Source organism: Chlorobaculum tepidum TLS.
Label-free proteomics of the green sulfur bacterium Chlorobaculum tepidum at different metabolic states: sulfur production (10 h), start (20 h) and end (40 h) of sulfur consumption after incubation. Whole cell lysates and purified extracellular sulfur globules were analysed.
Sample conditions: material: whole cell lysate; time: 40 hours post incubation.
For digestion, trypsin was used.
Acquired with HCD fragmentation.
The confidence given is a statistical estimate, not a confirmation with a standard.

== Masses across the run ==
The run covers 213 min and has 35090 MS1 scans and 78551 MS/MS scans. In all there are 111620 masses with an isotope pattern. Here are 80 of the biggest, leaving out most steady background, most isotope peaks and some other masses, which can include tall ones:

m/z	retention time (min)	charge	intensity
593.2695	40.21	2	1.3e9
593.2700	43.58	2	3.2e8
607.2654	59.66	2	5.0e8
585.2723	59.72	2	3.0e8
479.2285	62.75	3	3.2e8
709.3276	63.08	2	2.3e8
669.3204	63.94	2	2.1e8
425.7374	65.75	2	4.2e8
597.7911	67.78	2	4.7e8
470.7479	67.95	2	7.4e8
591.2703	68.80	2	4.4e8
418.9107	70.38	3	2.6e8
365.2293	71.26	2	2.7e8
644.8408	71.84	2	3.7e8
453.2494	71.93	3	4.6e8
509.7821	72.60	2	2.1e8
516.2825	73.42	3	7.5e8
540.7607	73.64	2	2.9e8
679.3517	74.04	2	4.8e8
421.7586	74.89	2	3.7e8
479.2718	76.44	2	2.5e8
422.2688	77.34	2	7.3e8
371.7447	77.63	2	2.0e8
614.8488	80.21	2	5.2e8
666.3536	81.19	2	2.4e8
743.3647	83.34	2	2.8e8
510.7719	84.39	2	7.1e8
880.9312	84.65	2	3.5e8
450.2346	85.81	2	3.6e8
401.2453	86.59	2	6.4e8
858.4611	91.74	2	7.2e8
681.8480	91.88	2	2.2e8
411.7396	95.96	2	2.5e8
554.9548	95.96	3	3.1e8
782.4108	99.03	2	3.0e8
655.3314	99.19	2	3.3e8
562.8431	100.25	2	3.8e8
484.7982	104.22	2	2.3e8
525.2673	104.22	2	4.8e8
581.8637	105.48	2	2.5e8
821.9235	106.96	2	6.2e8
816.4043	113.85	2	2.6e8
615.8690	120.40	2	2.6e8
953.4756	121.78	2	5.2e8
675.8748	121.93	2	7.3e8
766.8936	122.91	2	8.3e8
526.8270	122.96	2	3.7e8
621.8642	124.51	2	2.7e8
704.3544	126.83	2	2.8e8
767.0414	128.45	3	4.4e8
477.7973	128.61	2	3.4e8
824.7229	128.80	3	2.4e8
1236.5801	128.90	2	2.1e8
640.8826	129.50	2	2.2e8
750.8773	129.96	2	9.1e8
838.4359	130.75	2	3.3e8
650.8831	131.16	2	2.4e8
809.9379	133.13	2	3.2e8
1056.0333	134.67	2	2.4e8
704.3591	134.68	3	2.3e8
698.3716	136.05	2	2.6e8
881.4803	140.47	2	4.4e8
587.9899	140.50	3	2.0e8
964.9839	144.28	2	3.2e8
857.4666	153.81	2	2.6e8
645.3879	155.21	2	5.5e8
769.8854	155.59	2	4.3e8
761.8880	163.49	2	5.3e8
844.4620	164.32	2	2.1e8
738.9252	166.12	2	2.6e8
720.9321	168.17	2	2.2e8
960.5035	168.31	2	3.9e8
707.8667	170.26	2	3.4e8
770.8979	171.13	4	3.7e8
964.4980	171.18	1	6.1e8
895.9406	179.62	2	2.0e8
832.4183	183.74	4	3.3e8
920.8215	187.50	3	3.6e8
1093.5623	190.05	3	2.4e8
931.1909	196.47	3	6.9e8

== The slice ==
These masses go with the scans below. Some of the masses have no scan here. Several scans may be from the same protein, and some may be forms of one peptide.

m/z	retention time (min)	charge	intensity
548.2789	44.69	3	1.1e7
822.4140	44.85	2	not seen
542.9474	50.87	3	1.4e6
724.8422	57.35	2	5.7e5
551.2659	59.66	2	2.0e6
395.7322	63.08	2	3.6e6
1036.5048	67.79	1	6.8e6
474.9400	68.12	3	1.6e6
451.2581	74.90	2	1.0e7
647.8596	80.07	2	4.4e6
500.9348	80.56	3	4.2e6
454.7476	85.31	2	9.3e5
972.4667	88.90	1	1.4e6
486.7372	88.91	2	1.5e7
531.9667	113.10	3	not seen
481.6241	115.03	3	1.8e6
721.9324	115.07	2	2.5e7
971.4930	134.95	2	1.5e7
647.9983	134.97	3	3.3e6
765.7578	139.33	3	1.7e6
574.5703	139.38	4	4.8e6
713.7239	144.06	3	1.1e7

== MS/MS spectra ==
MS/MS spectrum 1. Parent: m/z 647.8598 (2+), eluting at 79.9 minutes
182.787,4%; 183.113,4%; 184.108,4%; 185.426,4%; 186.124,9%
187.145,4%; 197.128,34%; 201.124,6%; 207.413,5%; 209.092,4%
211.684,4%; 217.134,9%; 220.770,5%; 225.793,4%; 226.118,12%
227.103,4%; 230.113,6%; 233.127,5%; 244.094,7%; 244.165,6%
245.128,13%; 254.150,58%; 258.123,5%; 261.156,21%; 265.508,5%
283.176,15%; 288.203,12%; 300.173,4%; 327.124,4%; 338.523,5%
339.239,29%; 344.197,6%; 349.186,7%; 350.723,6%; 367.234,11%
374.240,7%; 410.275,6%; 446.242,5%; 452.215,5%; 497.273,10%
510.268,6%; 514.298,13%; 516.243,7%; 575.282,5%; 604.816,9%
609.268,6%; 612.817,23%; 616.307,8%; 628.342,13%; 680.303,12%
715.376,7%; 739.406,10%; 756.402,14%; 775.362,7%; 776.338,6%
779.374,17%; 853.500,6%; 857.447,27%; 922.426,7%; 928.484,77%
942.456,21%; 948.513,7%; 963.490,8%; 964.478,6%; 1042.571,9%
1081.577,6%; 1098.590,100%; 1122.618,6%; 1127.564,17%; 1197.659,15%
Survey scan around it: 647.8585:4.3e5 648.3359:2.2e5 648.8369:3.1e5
Annotated peaks:
| m/z | ion |
|---|---|
| 288.203 | y2+ |
| 514.298 | y4+ |
| 628.342 | y5+ |
| 756.402 | y6+ |
| 857.447 | y7+ |
| 928.484 | y8+ |
| 1098.590 | y10+ |
| 1197.659 | y11+ |
| 197.128 | b2+ |
| 254.150 | b3+ |
| 367.234 | b4+ |
| 497.273 | y4-NH3+ |
| 339.239 | a4+ |
| 209.092 | int. PE-H2O |
| 227.103 | int. PE |
| 230.113 | int. TQ |
Candidates:
- PVGIATQNPELR: 0.99
From: Glutamate synthase [NADPH] large chain (gltB, Q8KFC6)

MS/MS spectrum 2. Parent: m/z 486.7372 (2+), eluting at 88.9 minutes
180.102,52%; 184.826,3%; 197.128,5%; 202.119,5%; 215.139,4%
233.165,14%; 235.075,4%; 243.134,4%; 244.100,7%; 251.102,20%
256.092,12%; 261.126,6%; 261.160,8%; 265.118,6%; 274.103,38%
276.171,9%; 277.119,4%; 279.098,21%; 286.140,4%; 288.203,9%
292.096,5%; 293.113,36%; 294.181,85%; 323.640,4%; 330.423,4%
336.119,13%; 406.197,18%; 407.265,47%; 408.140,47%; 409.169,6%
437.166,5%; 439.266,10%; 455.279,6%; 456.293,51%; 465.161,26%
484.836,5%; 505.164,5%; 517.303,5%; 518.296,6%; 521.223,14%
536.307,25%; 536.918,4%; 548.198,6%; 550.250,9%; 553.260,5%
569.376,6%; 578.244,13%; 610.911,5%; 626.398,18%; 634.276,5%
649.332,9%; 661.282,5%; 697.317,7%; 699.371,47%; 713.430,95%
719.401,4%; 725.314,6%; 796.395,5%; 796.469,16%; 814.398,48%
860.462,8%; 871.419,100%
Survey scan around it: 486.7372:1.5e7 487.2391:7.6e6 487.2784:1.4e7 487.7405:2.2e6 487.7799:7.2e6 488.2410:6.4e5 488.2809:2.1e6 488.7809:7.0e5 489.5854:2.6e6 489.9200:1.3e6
Annotated peaks:
| m/z | ion |
|---|---|
| 294.181 | y2+ |
| 407.265 | y3+ |
| 536.307 | y4+ |
| 699.371 | y5+ |
| 814.398 | y6+ |
| 871.419 | y7+ |
| 274.103 | b3+ |
| 437.166 | b4+ |
| 276.171 | y2-H2O+ |
| 518.296 | y4-H2O+ |
| 256.092 | b3-H2O+ |
| 548.198 | b5-H2O+ |
| 661.282 | b6-H2O+ |
| 409.169 | a4+ |
| 336.119 | int. GDY |
| 406.197 | int. YEL |
| 408.140 | int. DYE |
| 465.161 | int. GDYE |
| 521.223 | int. DYEL |
Candidates:
- TGDYELFK: 0.99
From: Glutamate synthase [NADPH] large chain (gltB, Q8KFC6)
Probably co-isolated: IM[Oxidation]SGIPALR, 2+, precursor 487.28. Ions: b2+ 261.126, y2+ 288.203, y4+ 456.293, y5+ 569.376, y6+ 626.398, y7+ 713.430, y8+ 860.462

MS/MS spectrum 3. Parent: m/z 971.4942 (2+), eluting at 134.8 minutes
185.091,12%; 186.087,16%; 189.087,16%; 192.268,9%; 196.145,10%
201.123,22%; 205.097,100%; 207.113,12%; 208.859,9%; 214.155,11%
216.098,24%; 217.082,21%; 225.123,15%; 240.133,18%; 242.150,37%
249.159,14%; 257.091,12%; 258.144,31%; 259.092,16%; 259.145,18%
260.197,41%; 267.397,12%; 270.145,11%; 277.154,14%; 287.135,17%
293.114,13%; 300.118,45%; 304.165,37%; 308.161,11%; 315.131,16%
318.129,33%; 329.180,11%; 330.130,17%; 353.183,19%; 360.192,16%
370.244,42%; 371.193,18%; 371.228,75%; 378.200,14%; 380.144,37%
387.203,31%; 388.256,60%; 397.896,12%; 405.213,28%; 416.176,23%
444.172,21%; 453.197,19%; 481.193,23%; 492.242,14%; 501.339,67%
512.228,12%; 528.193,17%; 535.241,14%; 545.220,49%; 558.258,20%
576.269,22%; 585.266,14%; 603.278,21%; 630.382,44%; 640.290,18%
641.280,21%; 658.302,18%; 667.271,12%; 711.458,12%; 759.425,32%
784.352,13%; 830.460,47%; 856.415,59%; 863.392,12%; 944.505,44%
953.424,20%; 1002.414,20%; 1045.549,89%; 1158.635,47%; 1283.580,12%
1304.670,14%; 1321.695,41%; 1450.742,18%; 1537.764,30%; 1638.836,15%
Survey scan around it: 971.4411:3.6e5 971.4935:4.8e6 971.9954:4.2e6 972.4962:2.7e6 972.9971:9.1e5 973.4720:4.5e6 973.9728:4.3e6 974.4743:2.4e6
Annotated peaks:
| m/z | ion |
|---|---|
| 260.197 | y2+ |
| 388.256 | y3+ |
| 501.339 | y4+ |
| 630.382 | y5+ |
| 759.425 | y6+ |
| 830.460 | y7+ |
| 944.505 | y8+ |
| 1045.549 | y9+ |
| 1158.635 | y10+ |
| 1321.695 | y11+ |
| 1450.742 | y12+ |
| 1537.764 | y13+ |
| 205.097 | b2+ |
| 304.165 | b3+ |
| 405.213 | b4+ |
| 492.242 | b5+ |
| 784.352 | b7+ |
| 370.244 | y3-H2O+ |
| 371.228 | y3-NH3+ |
| 1304.670 | y11-NH3+ |
| 387.203 | b4-H2O+ |
| 603.278 | b6-H2O+ |
| 186.087 | int. NA |
| 189.087 | int. TS |
| 201.123 | int. VT |
| 214.155 | int. IQ-CO |
| 216.098 | int. TN |
| 217.082 | int. SE |
| 240.133 | int. GVT-H2O |
| 242.150 | int. IQ |
| 249.159 | int. YL-CO |
| 258.144 | int. GVT |
| 259.092 | int. EE |
| 277.154 | int. YL |
| 287.135 | int. TNA |
| 293.114 | int. EY |
| 300.118 | int. TSE-H2O |
| 315.131 | int. NAE |
| 318.129 | int. TSE |
| 329.180 | int. LTN |
| 330.130 | int. AEE |
| 353.183 | int. EIQ-H2O |
| 360.192 | int. YLT-H2O |
| 371.193 | int. EIQ |
| 378.200 | int. YLT |
| 380.144 | int. SEY |
| 416.176 | int. TNAE |
| 444.172 | int. NAEE |
| 481.193 | int. TSEY |
Candidates:
- FGVTSEYLTNAEEIQIK: 0.99
From: Glutamate synthase [NADPH] large chain (gltB, Q8KFC6)

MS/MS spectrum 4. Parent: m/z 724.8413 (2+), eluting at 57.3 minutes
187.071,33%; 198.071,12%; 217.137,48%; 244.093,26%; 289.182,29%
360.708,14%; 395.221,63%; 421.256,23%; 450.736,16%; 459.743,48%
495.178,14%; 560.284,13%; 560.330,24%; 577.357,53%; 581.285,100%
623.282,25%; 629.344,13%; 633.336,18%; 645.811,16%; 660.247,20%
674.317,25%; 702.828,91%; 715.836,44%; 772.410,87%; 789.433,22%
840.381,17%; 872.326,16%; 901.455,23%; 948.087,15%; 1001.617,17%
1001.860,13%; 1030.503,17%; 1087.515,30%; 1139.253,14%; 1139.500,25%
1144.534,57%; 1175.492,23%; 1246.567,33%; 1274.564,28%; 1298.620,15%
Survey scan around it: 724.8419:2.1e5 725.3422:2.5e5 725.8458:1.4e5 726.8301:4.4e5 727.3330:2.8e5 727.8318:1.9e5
Annotated peaks:
| m/z | ion |
|---|---|
| 421.256 | y3+ |
| 577.357 | y4+ |
| 789.433 | y6+ |
| 395.221 | y6++ |
| 459.743 | y7++ |
| 581.285 | y10++ |
| 645.811 | y11++ |
| 674.317 | y12++ |
| 660.247 | b7+ |
| 872.326 | b9+ |
| 1175.492 | b11+ |
| 1274.564 | b12+ |
| 560.330 | y4-NH3+ |
| 772.410 | y6-NH3+ |
| 901.455 | y7-NH3+ |
| 450.736 | y7-H2O++ |
| 1030.503 | y8-NH3+ |
| 1087.515 | y9-NH3+ |
| 1144.534 | y10-NH3+ |
| 1246.567 | a12+ |
| 715.836 | p-H2O++ |
| 187.071 | int. GE |
| 244.093 | int. GEG |
Candidates:
- TGEGGEEPDRFVR: 0.99
From: Glutamate synthase [NADPH] large chain (gltB, Q8KFC6)

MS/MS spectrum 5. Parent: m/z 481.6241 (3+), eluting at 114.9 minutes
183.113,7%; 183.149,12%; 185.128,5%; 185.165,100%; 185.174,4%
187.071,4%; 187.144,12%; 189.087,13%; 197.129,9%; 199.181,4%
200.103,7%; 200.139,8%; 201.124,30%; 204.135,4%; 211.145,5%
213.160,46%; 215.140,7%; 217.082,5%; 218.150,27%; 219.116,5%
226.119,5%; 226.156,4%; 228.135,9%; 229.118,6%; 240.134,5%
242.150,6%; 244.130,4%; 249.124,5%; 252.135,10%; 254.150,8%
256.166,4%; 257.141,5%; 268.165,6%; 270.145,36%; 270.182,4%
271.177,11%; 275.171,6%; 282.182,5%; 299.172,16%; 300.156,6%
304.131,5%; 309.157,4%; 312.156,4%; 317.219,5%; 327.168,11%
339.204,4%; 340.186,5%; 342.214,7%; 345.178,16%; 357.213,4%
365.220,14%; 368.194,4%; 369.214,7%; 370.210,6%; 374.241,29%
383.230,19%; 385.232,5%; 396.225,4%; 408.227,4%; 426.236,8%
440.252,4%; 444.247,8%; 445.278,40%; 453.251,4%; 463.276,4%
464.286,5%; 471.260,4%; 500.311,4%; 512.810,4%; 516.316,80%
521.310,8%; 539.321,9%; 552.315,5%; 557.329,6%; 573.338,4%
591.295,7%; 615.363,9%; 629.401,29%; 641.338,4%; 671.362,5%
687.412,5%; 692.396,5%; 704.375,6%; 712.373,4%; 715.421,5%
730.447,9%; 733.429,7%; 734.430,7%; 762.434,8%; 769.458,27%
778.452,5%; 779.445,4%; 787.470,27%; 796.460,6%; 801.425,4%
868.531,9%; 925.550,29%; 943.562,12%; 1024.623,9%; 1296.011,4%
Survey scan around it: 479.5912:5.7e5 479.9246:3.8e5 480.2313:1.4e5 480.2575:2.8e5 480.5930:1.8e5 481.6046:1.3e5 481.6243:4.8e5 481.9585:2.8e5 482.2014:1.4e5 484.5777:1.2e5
Annotated peaks:
| m/z | ion |
|---|---|
| 218.150 | y2+ |
| 317.219 | y3+ |
| 374.241 | y4+ |
| 445.278 | y5+ |
| 516.316 | y6+ |
| 629.401 | y7+ |
| 730.447 | y8+ |
| 787.470 | y9+ |
| 943.562 | y11+ |
| 213.160 | b2+ |
| 500.311 | b5+ |
| 557.329 | b6+ |
| 200.139 | y2-H2O+ |
| 201.124 | y2-NH3+ |
| 357.213 | y4-NH3+ |
| 769.458 | y9-H2O+ |
| 385.232 | y9-H2O++ |
| 868.531 | y10-H2O+ |
| 925.550 | y11-H2O+ |
| 463.276 | y11-H2O++ |
| 1024.623 | y12-H2O+ |
| 512.810 | y12-H2O++ |
| 282.182 | b3-H2O+ |
| 383.230 | b4-H2O+ |
| 539.321 | b6-H2O+ |
| 796.460 | b9-H2O+ |
| 185.165 | a2+ |
| 185.128 | int. IA |
| 187.144 | int. TI-CO |
| 189.087 | int. ST |
| 197.129 | int. TI-H2O |
| 200.103 | int. AAG |
| 215.140 | int. TI |
| 228.135 | int. AGV |
| 256.166 | int. VGV |
| 299.172 | int. AAGV |
| 345.178 | int. STVG |
Candidates:
- LVSTVGVGTIAAGVAK: 0.99
From: Glutamate synthase [NADPH] large chain (gltB, Q8KFC6)

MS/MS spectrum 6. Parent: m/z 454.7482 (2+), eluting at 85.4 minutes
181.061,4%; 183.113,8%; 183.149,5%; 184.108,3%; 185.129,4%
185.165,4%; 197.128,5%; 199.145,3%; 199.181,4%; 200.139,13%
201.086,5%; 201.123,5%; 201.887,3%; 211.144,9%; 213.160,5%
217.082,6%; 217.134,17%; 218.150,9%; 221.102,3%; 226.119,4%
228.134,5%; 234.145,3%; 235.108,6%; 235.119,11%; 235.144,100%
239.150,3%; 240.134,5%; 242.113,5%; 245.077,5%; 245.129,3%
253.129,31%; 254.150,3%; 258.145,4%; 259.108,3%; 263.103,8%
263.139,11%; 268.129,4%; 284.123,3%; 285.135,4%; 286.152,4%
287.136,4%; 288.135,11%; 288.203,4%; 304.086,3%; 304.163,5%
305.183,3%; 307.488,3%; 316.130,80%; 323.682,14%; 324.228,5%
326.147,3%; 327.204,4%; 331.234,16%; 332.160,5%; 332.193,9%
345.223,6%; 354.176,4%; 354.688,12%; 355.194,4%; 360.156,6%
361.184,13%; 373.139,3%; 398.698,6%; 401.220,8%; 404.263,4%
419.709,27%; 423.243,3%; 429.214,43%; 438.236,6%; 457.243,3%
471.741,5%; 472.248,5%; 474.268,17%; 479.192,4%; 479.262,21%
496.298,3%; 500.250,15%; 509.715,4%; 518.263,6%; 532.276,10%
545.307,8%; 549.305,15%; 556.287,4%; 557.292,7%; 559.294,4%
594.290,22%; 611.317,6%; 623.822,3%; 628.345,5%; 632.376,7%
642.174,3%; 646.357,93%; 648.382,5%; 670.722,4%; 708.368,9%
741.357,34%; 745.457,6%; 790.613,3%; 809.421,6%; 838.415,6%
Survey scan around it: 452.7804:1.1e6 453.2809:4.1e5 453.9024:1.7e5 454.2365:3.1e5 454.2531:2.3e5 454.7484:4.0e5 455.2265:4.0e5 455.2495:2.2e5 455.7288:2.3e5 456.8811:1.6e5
Annotated peaks:
| m/z | ion |
|---|---|
| 218.150 | y2+ |
| 331.234 | y3+ |
| 549.305 | y4+ |
| 646.357 | y5+ |
| 323.682 | y5++ |
| 809.421 | y6+ |
| 263.139 | b2+ |
| 200.139 | y2-H2O+ |
| 201.123 | y2-NH3+ |
| 532.276 | y4-NH3+ |
| 245.129 | b2-H2O+ |
| 235.144 | a2+ |
| 429.214 | int. PW[Dioxidation]I |
| 479.192 | int. YPW[Dioxidation] |
| 500.250 | int. PW[Dioxidation]IA |
Candidates:
- VYPW[Dioxidation]IAK: 0.90
From: Glutamate synthase [NADPH] large chain (gltB, Q8KFC6)

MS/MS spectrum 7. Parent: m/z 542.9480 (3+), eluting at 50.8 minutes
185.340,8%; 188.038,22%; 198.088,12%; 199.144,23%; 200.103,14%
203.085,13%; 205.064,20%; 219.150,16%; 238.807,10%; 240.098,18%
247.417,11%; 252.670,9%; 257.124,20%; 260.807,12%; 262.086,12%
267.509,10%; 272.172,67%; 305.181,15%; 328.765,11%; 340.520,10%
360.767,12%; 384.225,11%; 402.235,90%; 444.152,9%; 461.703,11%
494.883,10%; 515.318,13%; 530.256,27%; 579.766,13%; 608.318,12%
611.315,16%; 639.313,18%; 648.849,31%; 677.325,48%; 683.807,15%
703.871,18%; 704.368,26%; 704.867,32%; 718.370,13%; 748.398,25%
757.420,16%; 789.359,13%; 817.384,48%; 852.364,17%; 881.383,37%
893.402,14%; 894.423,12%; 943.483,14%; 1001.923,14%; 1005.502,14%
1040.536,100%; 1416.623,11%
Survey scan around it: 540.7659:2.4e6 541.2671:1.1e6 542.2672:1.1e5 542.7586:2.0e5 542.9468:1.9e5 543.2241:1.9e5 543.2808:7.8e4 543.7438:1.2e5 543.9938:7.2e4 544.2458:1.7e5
Annotated peaks:
| m/z | ion |
|---|---|
| 305.181 | y3+ |
| 402.235 | y4+ |
| 515.318 | y5+ |
| 757.420 | y8+ |
| 943.483 | y10+ |
| 1040.536 | y11+ |
| 648.849 | y14++ |
| 748.398 | y16++ |
| 203.085 | b2+ |
| 384.225 | y4-H2O+ |
| 703.871 | y15-H2O++ |
| 704.368 | y15-NH3++ |
| 257.124 | int. AQG |
| 704.867 | y15-NH3++ iso1 |
Candidates:
- MAQGAKPGEGGQLPGTK: 0.99
From: Glutamate synthase [NADPH] large chain (gltB, Q8KFC6)
Probably co-isolated: GM[Oxidation]GM[Oxidation]FEEPR, 2+, precursor 543.22. Ions: b2+ 205.064, b3+ 262.086, y2+ 272.172, y4+ 530.256, y5+ 677.325, y7+ 881.383

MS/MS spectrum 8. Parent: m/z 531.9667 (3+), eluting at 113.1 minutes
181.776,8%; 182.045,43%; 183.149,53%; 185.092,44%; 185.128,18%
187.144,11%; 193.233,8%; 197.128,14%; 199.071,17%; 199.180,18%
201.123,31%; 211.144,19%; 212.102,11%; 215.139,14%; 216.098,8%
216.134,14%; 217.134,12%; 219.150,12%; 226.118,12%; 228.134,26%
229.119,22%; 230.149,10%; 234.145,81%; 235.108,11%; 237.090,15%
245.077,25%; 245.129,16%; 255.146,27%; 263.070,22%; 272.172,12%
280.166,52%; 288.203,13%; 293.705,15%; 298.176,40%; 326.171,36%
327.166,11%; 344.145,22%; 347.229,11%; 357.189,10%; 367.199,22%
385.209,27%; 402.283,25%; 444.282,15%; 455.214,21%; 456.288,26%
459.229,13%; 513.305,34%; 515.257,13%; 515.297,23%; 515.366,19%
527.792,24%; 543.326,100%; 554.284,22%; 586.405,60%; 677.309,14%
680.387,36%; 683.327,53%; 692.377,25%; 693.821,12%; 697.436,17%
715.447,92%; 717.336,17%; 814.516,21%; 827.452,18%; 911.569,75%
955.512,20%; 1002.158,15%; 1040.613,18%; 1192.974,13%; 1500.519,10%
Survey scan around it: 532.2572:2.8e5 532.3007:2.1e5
Annotated peaks:
| m/z | ion |
|---|---|
| 402.283 | y3+ |
| 515.366 | y4+ |
| 586.405 | y5+ |
| 293.705 | y5++ |
| 715.447 | y6+ |
| 814.516 | y7+ |
| 911.569 | y8+ |
| 456.288 | y8++ |
| 1040.613 | y9+ |
| 692.377 | y12++ |
| 211.144 | b2+ |
| 326.171 | b3+ |
| 455.214 | b4+ |
| 554.284 | b5+ |
| 683.327 | b6+ |
| 697.436 | y6-H2O+ |
| 183.149 | a2+ |
| 298.176 | a3+ |
| 344.145 | int. DEV |
Candidates:
- PIDEVEPVEAIVKR: 0.99
From: Glutamate synthase [NADPH] large chain (gltB, Q8KFC6)

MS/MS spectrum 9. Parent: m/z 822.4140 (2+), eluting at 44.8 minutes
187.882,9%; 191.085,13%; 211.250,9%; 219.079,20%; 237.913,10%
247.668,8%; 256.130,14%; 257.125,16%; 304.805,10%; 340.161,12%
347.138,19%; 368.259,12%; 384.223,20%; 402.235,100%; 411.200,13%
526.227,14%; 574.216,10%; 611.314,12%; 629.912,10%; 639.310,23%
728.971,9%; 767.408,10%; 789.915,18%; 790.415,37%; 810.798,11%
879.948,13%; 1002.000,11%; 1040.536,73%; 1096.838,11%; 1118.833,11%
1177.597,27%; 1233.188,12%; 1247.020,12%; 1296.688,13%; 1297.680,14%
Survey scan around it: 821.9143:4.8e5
Annotated peaks:
| m/z | ion |
|---|---|
| 402.235 | y4+ |
| 1040.536 | y11+ |
| 1296.688 | y14+ |
| 219.079 | b2+ |
| 347.138 | b3+ |
| 384.223 | y4-H2O+ |
| 340.161 | b4-CH4SO+ |
| 411.200 | b5-CH4SO+ |
| 1177.597 | b13-CH4SO+ |
| 191.085 | a2+ |
| 789.915 | p-CH4SO++ |
| 256.130 | int. PGT |
| 257.125 | int. AQG |
| 526.227 | int. PGEGGQ |
| 790.415 | p-CH4SO++ iso1 |
Candidates:
- M[Oxidation]AQGAKPGEGGQLPGTK via the M+1 peak: 0.80
From: Glutamate synthase [NADPH] large chain (gltB, Q8KFC6), if the peptide is right

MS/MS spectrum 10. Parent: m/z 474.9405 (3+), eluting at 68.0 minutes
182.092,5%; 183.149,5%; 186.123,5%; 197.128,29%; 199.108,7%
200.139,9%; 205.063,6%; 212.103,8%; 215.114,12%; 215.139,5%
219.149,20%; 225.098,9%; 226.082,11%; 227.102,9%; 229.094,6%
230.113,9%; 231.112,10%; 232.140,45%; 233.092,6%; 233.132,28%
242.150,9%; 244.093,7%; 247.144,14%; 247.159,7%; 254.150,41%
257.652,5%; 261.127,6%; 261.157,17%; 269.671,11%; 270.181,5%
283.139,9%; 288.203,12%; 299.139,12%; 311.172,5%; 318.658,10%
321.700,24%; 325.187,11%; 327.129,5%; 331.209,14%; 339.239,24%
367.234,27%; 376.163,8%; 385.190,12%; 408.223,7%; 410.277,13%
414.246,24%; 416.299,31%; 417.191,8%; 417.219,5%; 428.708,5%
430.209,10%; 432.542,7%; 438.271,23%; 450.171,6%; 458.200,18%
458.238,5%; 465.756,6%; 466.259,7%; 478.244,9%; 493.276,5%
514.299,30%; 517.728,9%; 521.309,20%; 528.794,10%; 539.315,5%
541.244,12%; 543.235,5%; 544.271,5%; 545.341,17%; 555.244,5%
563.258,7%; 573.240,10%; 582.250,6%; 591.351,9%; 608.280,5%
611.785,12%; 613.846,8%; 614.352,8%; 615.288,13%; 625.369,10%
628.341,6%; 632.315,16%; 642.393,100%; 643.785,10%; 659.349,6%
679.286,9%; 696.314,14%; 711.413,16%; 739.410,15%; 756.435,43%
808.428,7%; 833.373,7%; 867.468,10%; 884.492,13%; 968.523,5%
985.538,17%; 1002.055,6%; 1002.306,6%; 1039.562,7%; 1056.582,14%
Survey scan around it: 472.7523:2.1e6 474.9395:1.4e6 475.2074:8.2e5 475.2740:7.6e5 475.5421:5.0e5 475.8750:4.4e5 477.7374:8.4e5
Against scan 1, this peptide measures about 128.09 Da heavier. The peaks in common include scan 1's b2+, b3+ and b4+. Shifted by that mass: scan 1's y2+ to 416.299 (y3+ here), y4+ to 642.393 (y5+ here), y5+ to 756.435 (y6+ here), y6+ to 884.492 (y7+ here), y7+ to 985.538 (y8+ here).
Annotated peaks:
| m/z | ion |
|---|---|
| 416.299 | y3+ |
| 545.341 | y4+ |
| 642.393 | y5+ |
| 321.700 | y5++ |
| 756.435 | y6+ |
| 884.492 | y7+ |
| 985.538 | y8+ |
| 493.276 | y8++ |
| 1056.582 | y9+ |
| 528.794 | y9++ |
| 613.846 | y11++ |
| 197.128 | b2+ |
| 254.150 | b3+ |
| 367.234 | b4+ |
| 438.271 | b5+ |
| 539.315 | b6+ |
| 200.139 | y3-NH3++ |
| 625.369 | y5-NH3+ |
| 739.410 | y6-NH3+ |
| 867.468 | y7-NH3+ |
| 968.523 | y8-NH3+ |
| 1039.562 | y9-NH3+ |
| 521.309 | b6-H2O+ |
| 339.239 | a4+ |
| 410.277 | a5+ |
| 242.150 | int. GIA |
| 270.181 | int. VGI |
| 614.352 | y11++ iso1 |
Candidates:
- PVGIATQNPELRK: 0.99
From: Glutamate synthase [NADPH] large chain (gltB, Q8KFC6)

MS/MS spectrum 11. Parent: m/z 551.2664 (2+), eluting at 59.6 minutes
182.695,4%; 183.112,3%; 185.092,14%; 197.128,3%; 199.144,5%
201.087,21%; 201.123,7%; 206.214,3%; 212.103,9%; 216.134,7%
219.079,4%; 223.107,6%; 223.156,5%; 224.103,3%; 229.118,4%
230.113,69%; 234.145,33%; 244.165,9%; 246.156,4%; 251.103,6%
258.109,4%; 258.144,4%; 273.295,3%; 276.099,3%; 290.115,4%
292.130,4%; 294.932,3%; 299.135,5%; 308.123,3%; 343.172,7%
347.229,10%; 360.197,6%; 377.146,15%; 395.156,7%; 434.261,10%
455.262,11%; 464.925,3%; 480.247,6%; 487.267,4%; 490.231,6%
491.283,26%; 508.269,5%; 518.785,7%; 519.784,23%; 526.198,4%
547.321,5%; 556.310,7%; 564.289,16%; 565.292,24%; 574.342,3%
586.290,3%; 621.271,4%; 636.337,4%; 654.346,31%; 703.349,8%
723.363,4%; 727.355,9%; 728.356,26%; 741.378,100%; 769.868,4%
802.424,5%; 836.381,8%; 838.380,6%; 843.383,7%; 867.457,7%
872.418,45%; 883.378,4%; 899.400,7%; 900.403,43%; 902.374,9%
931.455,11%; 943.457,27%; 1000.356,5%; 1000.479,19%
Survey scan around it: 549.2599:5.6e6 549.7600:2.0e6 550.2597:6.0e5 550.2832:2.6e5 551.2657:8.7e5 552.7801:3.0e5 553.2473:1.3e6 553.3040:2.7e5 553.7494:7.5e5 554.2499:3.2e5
Annotated peaks:
| m/z | ion |
|---|---|
| 234.145 | y2+ |
| 347.229 | y3+ |
| 434.261 | y4+ |
| 491.283 | y5+ |
| 654.346 | y6+ |
| 741.378 | y7+ |
| 872.418 | y8+ |
| 943.457 | y9+ |
| 1000.479 | y10+ |
| 230.113 | b3+ |
| 216.134 | y2-H2O+ |
| 636.337 | y6-H2O+ |
| 723.363 | y7-H2O+ |
| 212.103 | b3-H2O+ |
| 183.112 | int. SI-H2O |
| 201.123 | int. SI |
| 219.079 | int. MS |
| 223.107 | int. SY-CO |
| 251.103 | int. SY |
| 258.144 | int. GSI |
| 290.115 | int. AMS |
| 308.123 | int. SYG |
| 395.156 | int. SYGS |
Candidates:
- TGAMSYGSISK: 0.99
From: Glutamate synthase [NADPH] large chain (gltB, Q8KFC6)

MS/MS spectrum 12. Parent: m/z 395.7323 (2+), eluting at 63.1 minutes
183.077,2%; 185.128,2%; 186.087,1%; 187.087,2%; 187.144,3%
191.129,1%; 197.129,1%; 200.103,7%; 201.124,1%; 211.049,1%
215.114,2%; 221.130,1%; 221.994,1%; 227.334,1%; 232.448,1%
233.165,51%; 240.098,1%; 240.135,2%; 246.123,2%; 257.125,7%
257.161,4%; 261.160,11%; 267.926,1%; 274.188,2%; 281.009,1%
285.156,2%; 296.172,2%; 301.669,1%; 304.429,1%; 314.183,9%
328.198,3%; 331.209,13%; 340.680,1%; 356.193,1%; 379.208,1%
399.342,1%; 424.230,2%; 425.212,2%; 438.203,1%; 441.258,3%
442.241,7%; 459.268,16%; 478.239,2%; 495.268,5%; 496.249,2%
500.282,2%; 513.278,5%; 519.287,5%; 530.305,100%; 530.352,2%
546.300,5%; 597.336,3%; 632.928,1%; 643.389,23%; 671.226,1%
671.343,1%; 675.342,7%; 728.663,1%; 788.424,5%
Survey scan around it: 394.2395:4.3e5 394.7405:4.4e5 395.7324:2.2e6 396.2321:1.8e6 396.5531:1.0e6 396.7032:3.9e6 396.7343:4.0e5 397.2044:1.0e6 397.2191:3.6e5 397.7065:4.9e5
Annotated peaks:
| m/z | ion |
|---|---|
| 274.188 | y2+ |
| 331.209 | y3+ |
| 459.268 | y4+ |
| 530.305 | y5+ |
| 643.389 | y6+ |
| 261.160 | b2+ |
| 257.161 | y2-NH3+ |
| 441.258 | y4-H2O+ |
| 513.278 | y5-NH3+ |
| 314.183 | b3-H2O+ |
| 442.241 | b4-H2O+ |
| 233.165 | a2+ |
| 185.128 | int. LA |
| 186.087 | int. QG |
| 200.103 | int. AQ |
| 257.125 | int. AQG |
| 285.156 | int. QGV |
| 356.193 | int. AQGV |
Candidates:
- FLAQGVR: 0.99
From: Glutamate synthase [NADPH] large chain (gltB, Q8KFC6)

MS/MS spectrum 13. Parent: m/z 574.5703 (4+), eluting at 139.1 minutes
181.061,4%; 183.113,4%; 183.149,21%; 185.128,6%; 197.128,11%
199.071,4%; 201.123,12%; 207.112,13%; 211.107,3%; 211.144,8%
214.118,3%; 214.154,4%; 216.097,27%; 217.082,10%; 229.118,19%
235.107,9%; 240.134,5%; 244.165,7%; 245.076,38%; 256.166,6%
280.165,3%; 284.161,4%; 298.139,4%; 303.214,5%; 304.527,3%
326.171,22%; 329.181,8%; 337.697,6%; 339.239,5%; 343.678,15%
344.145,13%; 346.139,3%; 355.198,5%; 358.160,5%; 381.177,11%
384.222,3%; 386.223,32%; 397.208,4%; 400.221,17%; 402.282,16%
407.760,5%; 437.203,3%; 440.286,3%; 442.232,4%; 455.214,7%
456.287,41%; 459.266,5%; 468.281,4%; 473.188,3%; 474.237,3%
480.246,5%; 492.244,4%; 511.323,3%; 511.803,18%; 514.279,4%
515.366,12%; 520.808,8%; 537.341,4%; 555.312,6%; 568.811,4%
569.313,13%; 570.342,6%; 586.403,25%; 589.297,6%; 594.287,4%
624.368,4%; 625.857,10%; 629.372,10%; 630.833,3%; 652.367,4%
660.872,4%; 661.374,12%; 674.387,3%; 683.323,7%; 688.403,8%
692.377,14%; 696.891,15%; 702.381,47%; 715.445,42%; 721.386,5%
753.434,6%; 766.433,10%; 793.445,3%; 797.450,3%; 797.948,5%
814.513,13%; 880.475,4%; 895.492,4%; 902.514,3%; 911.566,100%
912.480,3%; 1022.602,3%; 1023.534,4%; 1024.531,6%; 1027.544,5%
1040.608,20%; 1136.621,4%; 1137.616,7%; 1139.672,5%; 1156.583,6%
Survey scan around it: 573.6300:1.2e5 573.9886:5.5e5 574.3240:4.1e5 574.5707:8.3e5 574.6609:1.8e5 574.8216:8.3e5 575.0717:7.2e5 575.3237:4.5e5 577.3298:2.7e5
Relative to scan 8, this peptide measures about 701.37 Da heavier. Shared peaks include that scan's y4+, y5+, y6+, y7+, y8+, y8++, y9+ and y12++. Shifted by that mass: scan 8's b3+ to 1027.544 (b9+ here), b4+ to 1156.583 (b10+ here).
Annotated peaks:
| m/z | ion |
|---|---|
| 303.214 | y2+ |
| 402.282 | y3+ |
| 515.366 | y4+ |
| 586.403 | y5+ |
| 715.445 | y6+ |
| 814.513 | y7+ |
| 407.760 | y7++ |
| 911.566 | y8+ |
| 456.287 | y8++ |
| 304.527 | y8+++ |
| 1040.608 | y9+ |
| 520.808 | y9++ |
| 1139.672 | y10+ |
| 570.342 | y10++ |
| 692.377 | y12++ |
| 797.450 | y14++ |
| 902.514 | y16++ |
| 235.107 | b2+ |
| 492.244 | b4+ |
| 589.297 | b5+ |
| 702.381 | b6+ |
| 400.221 | b7++ |
| 1027.544 | b9+ |
| 514.279 | b9++ |
| 1156.583 | b10+ |
| 1022.602 | y9-H2O+ |
| 511.803 | y9-H2O++ |
| 625.857 | y11-H2O++ |
| 346.139 | b3-H2O+ |
| 474.237 | b4-H2O+ |
| 895.492 | b8-NH3+ |
| 207.112 | a2+ |
| 674.387 | a6+ |
| 183.149 | int. PI-CO |
| 185.128 | int. AI |
| 197.128 | int. PV |
| 199.071 | int. SE-H2O |
| 201.123 | int. ID-CO |
| 211.144 | int. PI |
| 217.082 | int. SE |
| 229.118 | int. ID |
| 245.076 | int. DE |
| 326.171 | int. PID |
| 339.239 | int. KPI |
| 344.145 | int. DEV |
| 355.198 | int. EKP |
| 358.160 | int. IDE |
| 397.208 | int. PVEA |
| 442.232 | int. SEKP |
| 455.214 | int. PIDE |
| 468.281 | int. EKPI |
| 473.188 | int. DEVE |
| 683.323 | int. PIDEVE |
| 797.948 | y14++ iso1 |
Candidates:
- FSEKPIPIDEVEPVEAIVKR: 0.99
From: Glutamate synthase [NADPH] large chain (gltB, Q8KFC6)
Probably co-isolated: TNLAAILEQHGIANVR, 3+, precursor 573.99. Ions: b2+ 216.097, b3+ 329.181, y4+ 459.266, y6+ 629.372, y7+ 766.433, y9+ 1023.534, y10+ 1136.621

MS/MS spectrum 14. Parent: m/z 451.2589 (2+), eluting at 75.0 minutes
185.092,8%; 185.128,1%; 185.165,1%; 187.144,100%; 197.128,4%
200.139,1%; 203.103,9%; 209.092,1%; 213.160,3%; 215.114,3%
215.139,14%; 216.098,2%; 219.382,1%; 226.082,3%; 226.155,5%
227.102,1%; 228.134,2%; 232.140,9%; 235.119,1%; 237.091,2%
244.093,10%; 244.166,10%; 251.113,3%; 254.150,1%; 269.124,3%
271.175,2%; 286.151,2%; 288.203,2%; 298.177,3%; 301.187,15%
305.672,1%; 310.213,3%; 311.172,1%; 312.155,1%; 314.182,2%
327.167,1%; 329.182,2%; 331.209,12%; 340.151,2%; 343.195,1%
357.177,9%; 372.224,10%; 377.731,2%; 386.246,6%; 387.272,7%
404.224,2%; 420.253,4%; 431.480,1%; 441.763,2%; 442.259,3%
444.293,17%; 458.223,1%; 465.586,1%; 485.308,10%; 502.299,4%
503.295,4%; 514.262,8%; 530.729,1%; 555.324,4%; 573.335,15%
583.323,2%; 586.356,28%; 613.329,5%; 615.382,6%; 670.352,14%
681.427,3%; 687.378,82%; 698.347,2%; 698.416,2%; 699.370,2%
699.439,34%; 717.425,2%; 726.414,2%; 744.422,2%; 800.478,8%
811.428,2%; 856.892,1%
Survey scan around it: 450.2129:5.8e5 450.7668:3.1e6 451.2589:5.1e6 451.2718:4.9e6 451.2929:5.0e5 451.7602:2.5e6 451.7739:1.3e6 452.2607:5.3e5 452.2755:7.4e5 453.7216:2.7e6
Annotated peaks:
| m/z | ion |
|---|---|
| 232.140 | y2+ |
| 331.209 | y3+ |
| 444.293 | y4+ |
| 573.335 | y5+ |
| 687.378 | y6+ |
| 215.139 | b2+ |
| 329.182 | b3+ |
| 458.223 | b4+ |
| 215.114 | y2-NH3+ |
| 314.182 | y3-NH3+ |
| 555.324 | y5-H2O+ |
| 670.352 | y6-NH3+ |
| 197.128 | b2-H2O+ |
| 311.172 | b3-H2O+ |
| 312.155 | b3-NH3+ |
| 187.144 | a2+ |
| 301.187 | a3+ |
| 185.165 | int. LV-CO |
| 200.139 | int. LN-CO |
| 213.160 | int. LV |
| 216.098 | int. NE-CO |
| 226.082 | int. NE-H2O |
| 228.134 | int. LN |
| 244.093 | int. NE |
| 357.177 | int. LNE |
Candidates:
- TLNELVGR: 0.99
From: Glutamate synthase [NADPH] large chain (gltB, Q8KFC6)
Probably co-isolated: ERLDVLR, 2+, precursor 450.77. Ions: b2+ 286.151, y2+ 288.203, y3+ 387.272, y4+ 502.299, b4+ 514.262, b5+ 613.329, y5+ 615.382, b6+ 726.414

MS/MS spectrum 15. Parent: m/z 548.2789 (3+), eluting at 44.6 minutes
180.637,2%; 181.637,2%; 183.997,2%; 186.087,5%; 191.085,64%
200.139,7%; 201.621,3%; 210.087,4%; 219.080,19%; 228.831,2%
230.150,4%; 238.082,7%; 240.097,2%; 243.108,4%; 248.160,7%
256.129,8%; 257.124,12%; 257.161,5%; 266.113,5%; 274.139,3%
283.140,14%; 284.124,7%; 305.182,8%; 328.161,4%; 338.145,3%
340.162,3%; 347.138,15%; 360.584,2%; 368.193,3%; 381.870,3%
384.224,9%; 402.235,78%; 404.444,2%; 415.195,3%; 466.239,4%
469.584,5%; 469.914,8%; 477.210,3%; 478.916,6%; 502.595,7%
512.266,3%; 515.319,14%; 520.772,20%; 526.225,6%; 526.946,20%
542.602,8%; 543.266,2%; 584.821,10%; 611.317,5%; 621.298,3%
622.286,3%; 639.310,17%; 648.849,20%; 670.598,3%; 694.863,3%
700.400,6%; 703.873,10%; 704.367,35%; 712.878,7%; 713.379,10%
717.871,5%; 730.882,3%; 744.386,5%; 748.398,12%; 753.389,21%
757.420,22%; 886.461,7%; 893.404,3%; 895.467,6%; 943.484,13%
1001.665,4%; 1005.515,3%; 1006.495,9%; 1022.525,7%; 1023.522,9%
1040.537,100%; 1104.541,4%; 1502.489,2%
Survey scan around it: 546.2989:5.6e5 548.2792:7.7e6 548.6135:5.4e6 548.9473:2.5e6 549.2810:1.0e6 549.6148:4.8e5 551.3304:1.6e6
Relative to scan 7, the neutral mass is about 15.99 Da heavier. Shared peaks include scan 7's y3+, y4+, y5+, y8+, y10+, y11+, y14++ and y16++. Shifted by that mass: scan 7's b2+ to 219.080.
Annotated peaks:
| m/z | ion |
|---|---|
| 248.160 | y2+ |
| 305.182 | y3+ |
| 402.235 | y4+ |
| 201.621 | y4++ |
| 515.319 | y5+ |
| 700.400 | y7+ |
| 757.420 | y8+ |
| 886.461 | y9+ |
| 943.484 | y10+ |
| 1040.537 | y11+ |
| 520.772 | y11++ |
| 584.821 | y12++ |
| 648.849 | y14++ |
| 712.878 | y15++ |
| 748.398 | y16++ |
| 219.080 | b2+ |
| 347.138 | b3+ |
| 621.298 | b13++ |
| 230.150 | y2-H2O+ |
| 384.224 | y4-H2O+ |
| 1022.525 | y11-H2O+ |
| 703.873 | y15-H2O++ |
| 704.367 | y15-NH3++ |
| 283.140 | b3-CH4SO+ |
| 340.162 | b4-CH4SO+ |
| 191.085 | a2+ |
| 526.946 | p-CH4SO+++ |
| 542.602 | p-NH3+++ |
| 186.087 | int. QG |
| 200.139 | int. AK |
| 243.108 | int. GGQ |
| 256.129 | int. PGT |
| 257.124 | int. AQG |
| 257.161 | int. GAK |
| 266.113 | int. PGE-H2O |
| 284.124 | int. PGE |
| 328.161 | int. AQGA |
| 526.225 | int. PGEGGQ |
| 713.379 | y15++ iso1 |
| 1023.522 | y11-H2O+ iso1 |
Candidates:
- M[Oxidation]AQGAKPGEGGQLPGTK: 0.99
From: Glutamate synthase [NADPH] large chain (gltB, Q8KFC6)

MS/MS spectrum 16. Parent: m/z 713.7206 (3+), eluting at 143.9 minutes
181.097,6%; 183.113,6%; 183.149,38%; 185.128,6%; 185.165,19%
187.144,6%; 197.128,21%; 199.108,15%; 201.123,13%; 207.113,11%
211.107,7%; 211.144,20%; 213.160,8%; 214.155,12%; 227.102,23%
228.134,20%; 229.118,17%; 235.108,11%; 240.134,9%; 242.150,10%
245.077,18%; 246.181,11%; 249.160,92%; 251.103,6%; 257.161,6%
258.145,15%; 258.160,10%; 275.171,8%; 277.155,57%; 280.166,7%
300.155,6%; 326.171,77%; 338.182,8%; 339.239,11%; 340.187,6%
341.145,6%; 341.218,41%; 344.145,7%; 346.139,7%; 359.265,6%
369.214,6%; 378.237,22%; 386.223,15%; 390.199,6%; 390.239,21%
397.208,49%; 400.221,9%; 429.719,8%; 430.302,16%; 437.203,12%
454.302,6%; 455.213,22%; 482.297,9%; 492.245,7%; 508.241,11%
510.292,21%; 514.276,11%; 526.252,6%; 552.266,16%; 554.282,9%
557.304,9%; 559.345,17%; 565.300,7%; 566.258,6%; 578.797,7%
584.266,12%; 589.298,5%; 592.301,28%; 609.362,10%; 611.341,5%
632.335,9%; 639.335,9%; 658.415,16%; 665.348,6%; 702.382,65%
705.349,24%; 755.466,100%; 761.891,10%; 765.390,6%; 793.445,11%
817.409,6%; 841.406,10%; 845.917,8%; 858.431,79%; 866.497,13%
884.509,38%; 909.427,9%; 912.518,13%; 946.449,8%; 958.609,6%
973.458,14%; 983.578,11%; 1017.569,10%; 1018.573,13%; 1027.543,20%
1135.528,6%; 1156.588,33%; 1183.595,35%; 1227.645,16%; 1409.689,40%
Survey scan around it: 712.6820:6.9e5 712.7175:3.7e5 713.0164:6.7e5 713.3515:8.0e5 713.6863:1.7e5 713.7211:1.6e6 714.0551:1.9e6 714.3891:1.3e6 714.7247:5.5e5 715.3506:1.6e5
Compared with scan 13, the neutral mass is about 156.11 Da lighter. Shared peaks include scan 13's b2+, b4+, b5+, b6+, b7++, b9+, b9++ and b10+. Shifted by that mass, divided by the ion's charge: that scan's y5+ to 430.302 (y4+ here), y6+ to 559.345 (y5+ here), y7+ to 658.415 (y6+ here), y8+ to 755.466 (y7+ here), y8++ to 378.237 (y7++ here).
Annotated peaks:
| m/z | ion |
|---|---|
| 246.181 | y2+ |
| 359.265 | y3+ |
| 430.302 | y4+ |
| 559.345 | y5+ |
| 658.415 | y6+ |
| 755.466 | y7+ |
| 378.237 | y7++ |
| 884.509 | y8+ |
| 983.578 | y9+ |
| 1227.645 | y11+ |
| 235.108 | b2+ |
| 492.245 | b4+ |
| 589.298 | b5+ |
| 702.382 | b6+ |
| 400.221 | b7++ |
| 912.518 | b8+ |
| 1027.543 | b9+ |
| 514.276 | b9++ |
| 1156.588 | b10+ |
| 578.797 | b10++ |
| 866.497 | y8-H2O+ |
| 346.139 | b3-H2O+ |
| 207.113 | a2+ |
| 300.155 | int. VEA |
| 326.171 | int. PID |
| 339.239 | int. KPI |
| 344.145 | int. DEV |
| 397.208 | int. PVEA |
| 455.213 | int. PIDE |
| 510.292 | int. PVEAI |
| 554.282 | int. PIDEV |
| 609.362 | int. PVEAIV |
| 665.348 | int. PIPIDE |
Candidates:
- FSEKPIPIDEVEPVEAIVK: 0.90
From: Glutamate synthase [NADPH] large chain (gltB, Q8KFC6)

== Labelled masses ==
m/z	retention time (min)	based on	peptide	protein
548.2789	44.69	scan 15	M[Oxidation]AQGAKPGEGGQLPGTK	gltB
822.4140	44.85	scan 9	M[Oxidation]AQGAKPGEGGQLPGTK via the M+1 peak (uncertain)	gltB, if the peptide is right
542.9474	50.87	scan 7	MAQGAKPGEGGQLPGTK	gltB
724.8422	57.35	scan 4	TGEGGEEPDRFVR	gltB
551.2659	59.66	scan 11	TGAMSYGSISK	gltB
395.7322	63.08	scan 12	FLAQGVR	gltB
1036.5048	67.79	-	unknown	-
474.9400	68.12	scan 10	PVGIATQNPELRK	gltB
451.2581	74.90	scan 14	TLNELVGR	gltB
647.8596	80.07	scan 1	PVGIATQNPELR	gltB
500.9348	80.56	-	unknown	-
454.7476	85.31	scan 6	VYPW[Dioxidation]IAK	gltB
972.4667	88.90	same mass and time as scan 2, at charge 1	TGDYELFK	gltB
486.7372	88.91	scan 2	TGDYELFK	gltB
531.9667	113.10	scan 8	PIDEVEPVEAIVKR	gltB
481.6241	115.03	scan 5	LVSTVGVGTIAAGVAK	gltB
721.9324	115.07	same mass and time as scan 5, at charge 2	LVSTVGVGTIAAGVAK	gltB
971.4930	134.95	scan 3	FGVTSEYLTNAEEIQIK	gltB
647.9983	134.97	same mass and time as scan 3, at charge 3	FGVTSEYLTNAEEIQIK	gltB
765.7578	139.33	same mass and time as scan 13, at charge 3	FSEKPIPIDEVEPVEAIVKR	gltB
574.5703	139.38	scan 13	FSEKPIPIDEVEPVEAIVKR	gltB
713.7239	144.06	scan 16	FSEKPIPIDEVEPVEAIVK	gltB

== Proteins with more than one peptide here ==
- Scans 1, 2, 3, 4, 5, 6, 7, 8, 10, 11, 12, 13, 14, 15 and 16: 14 peptides of Glutamate synthase [NADPH] large chain (gltB, Q8KFC6). These scans cover residues 837-844, 868-887, 890-900, 919-931, 950-990, 1035-1050, 1149-1161, 1176-1182 and 1192-1199 of its 1538 residues. Scan 9 may belong here too.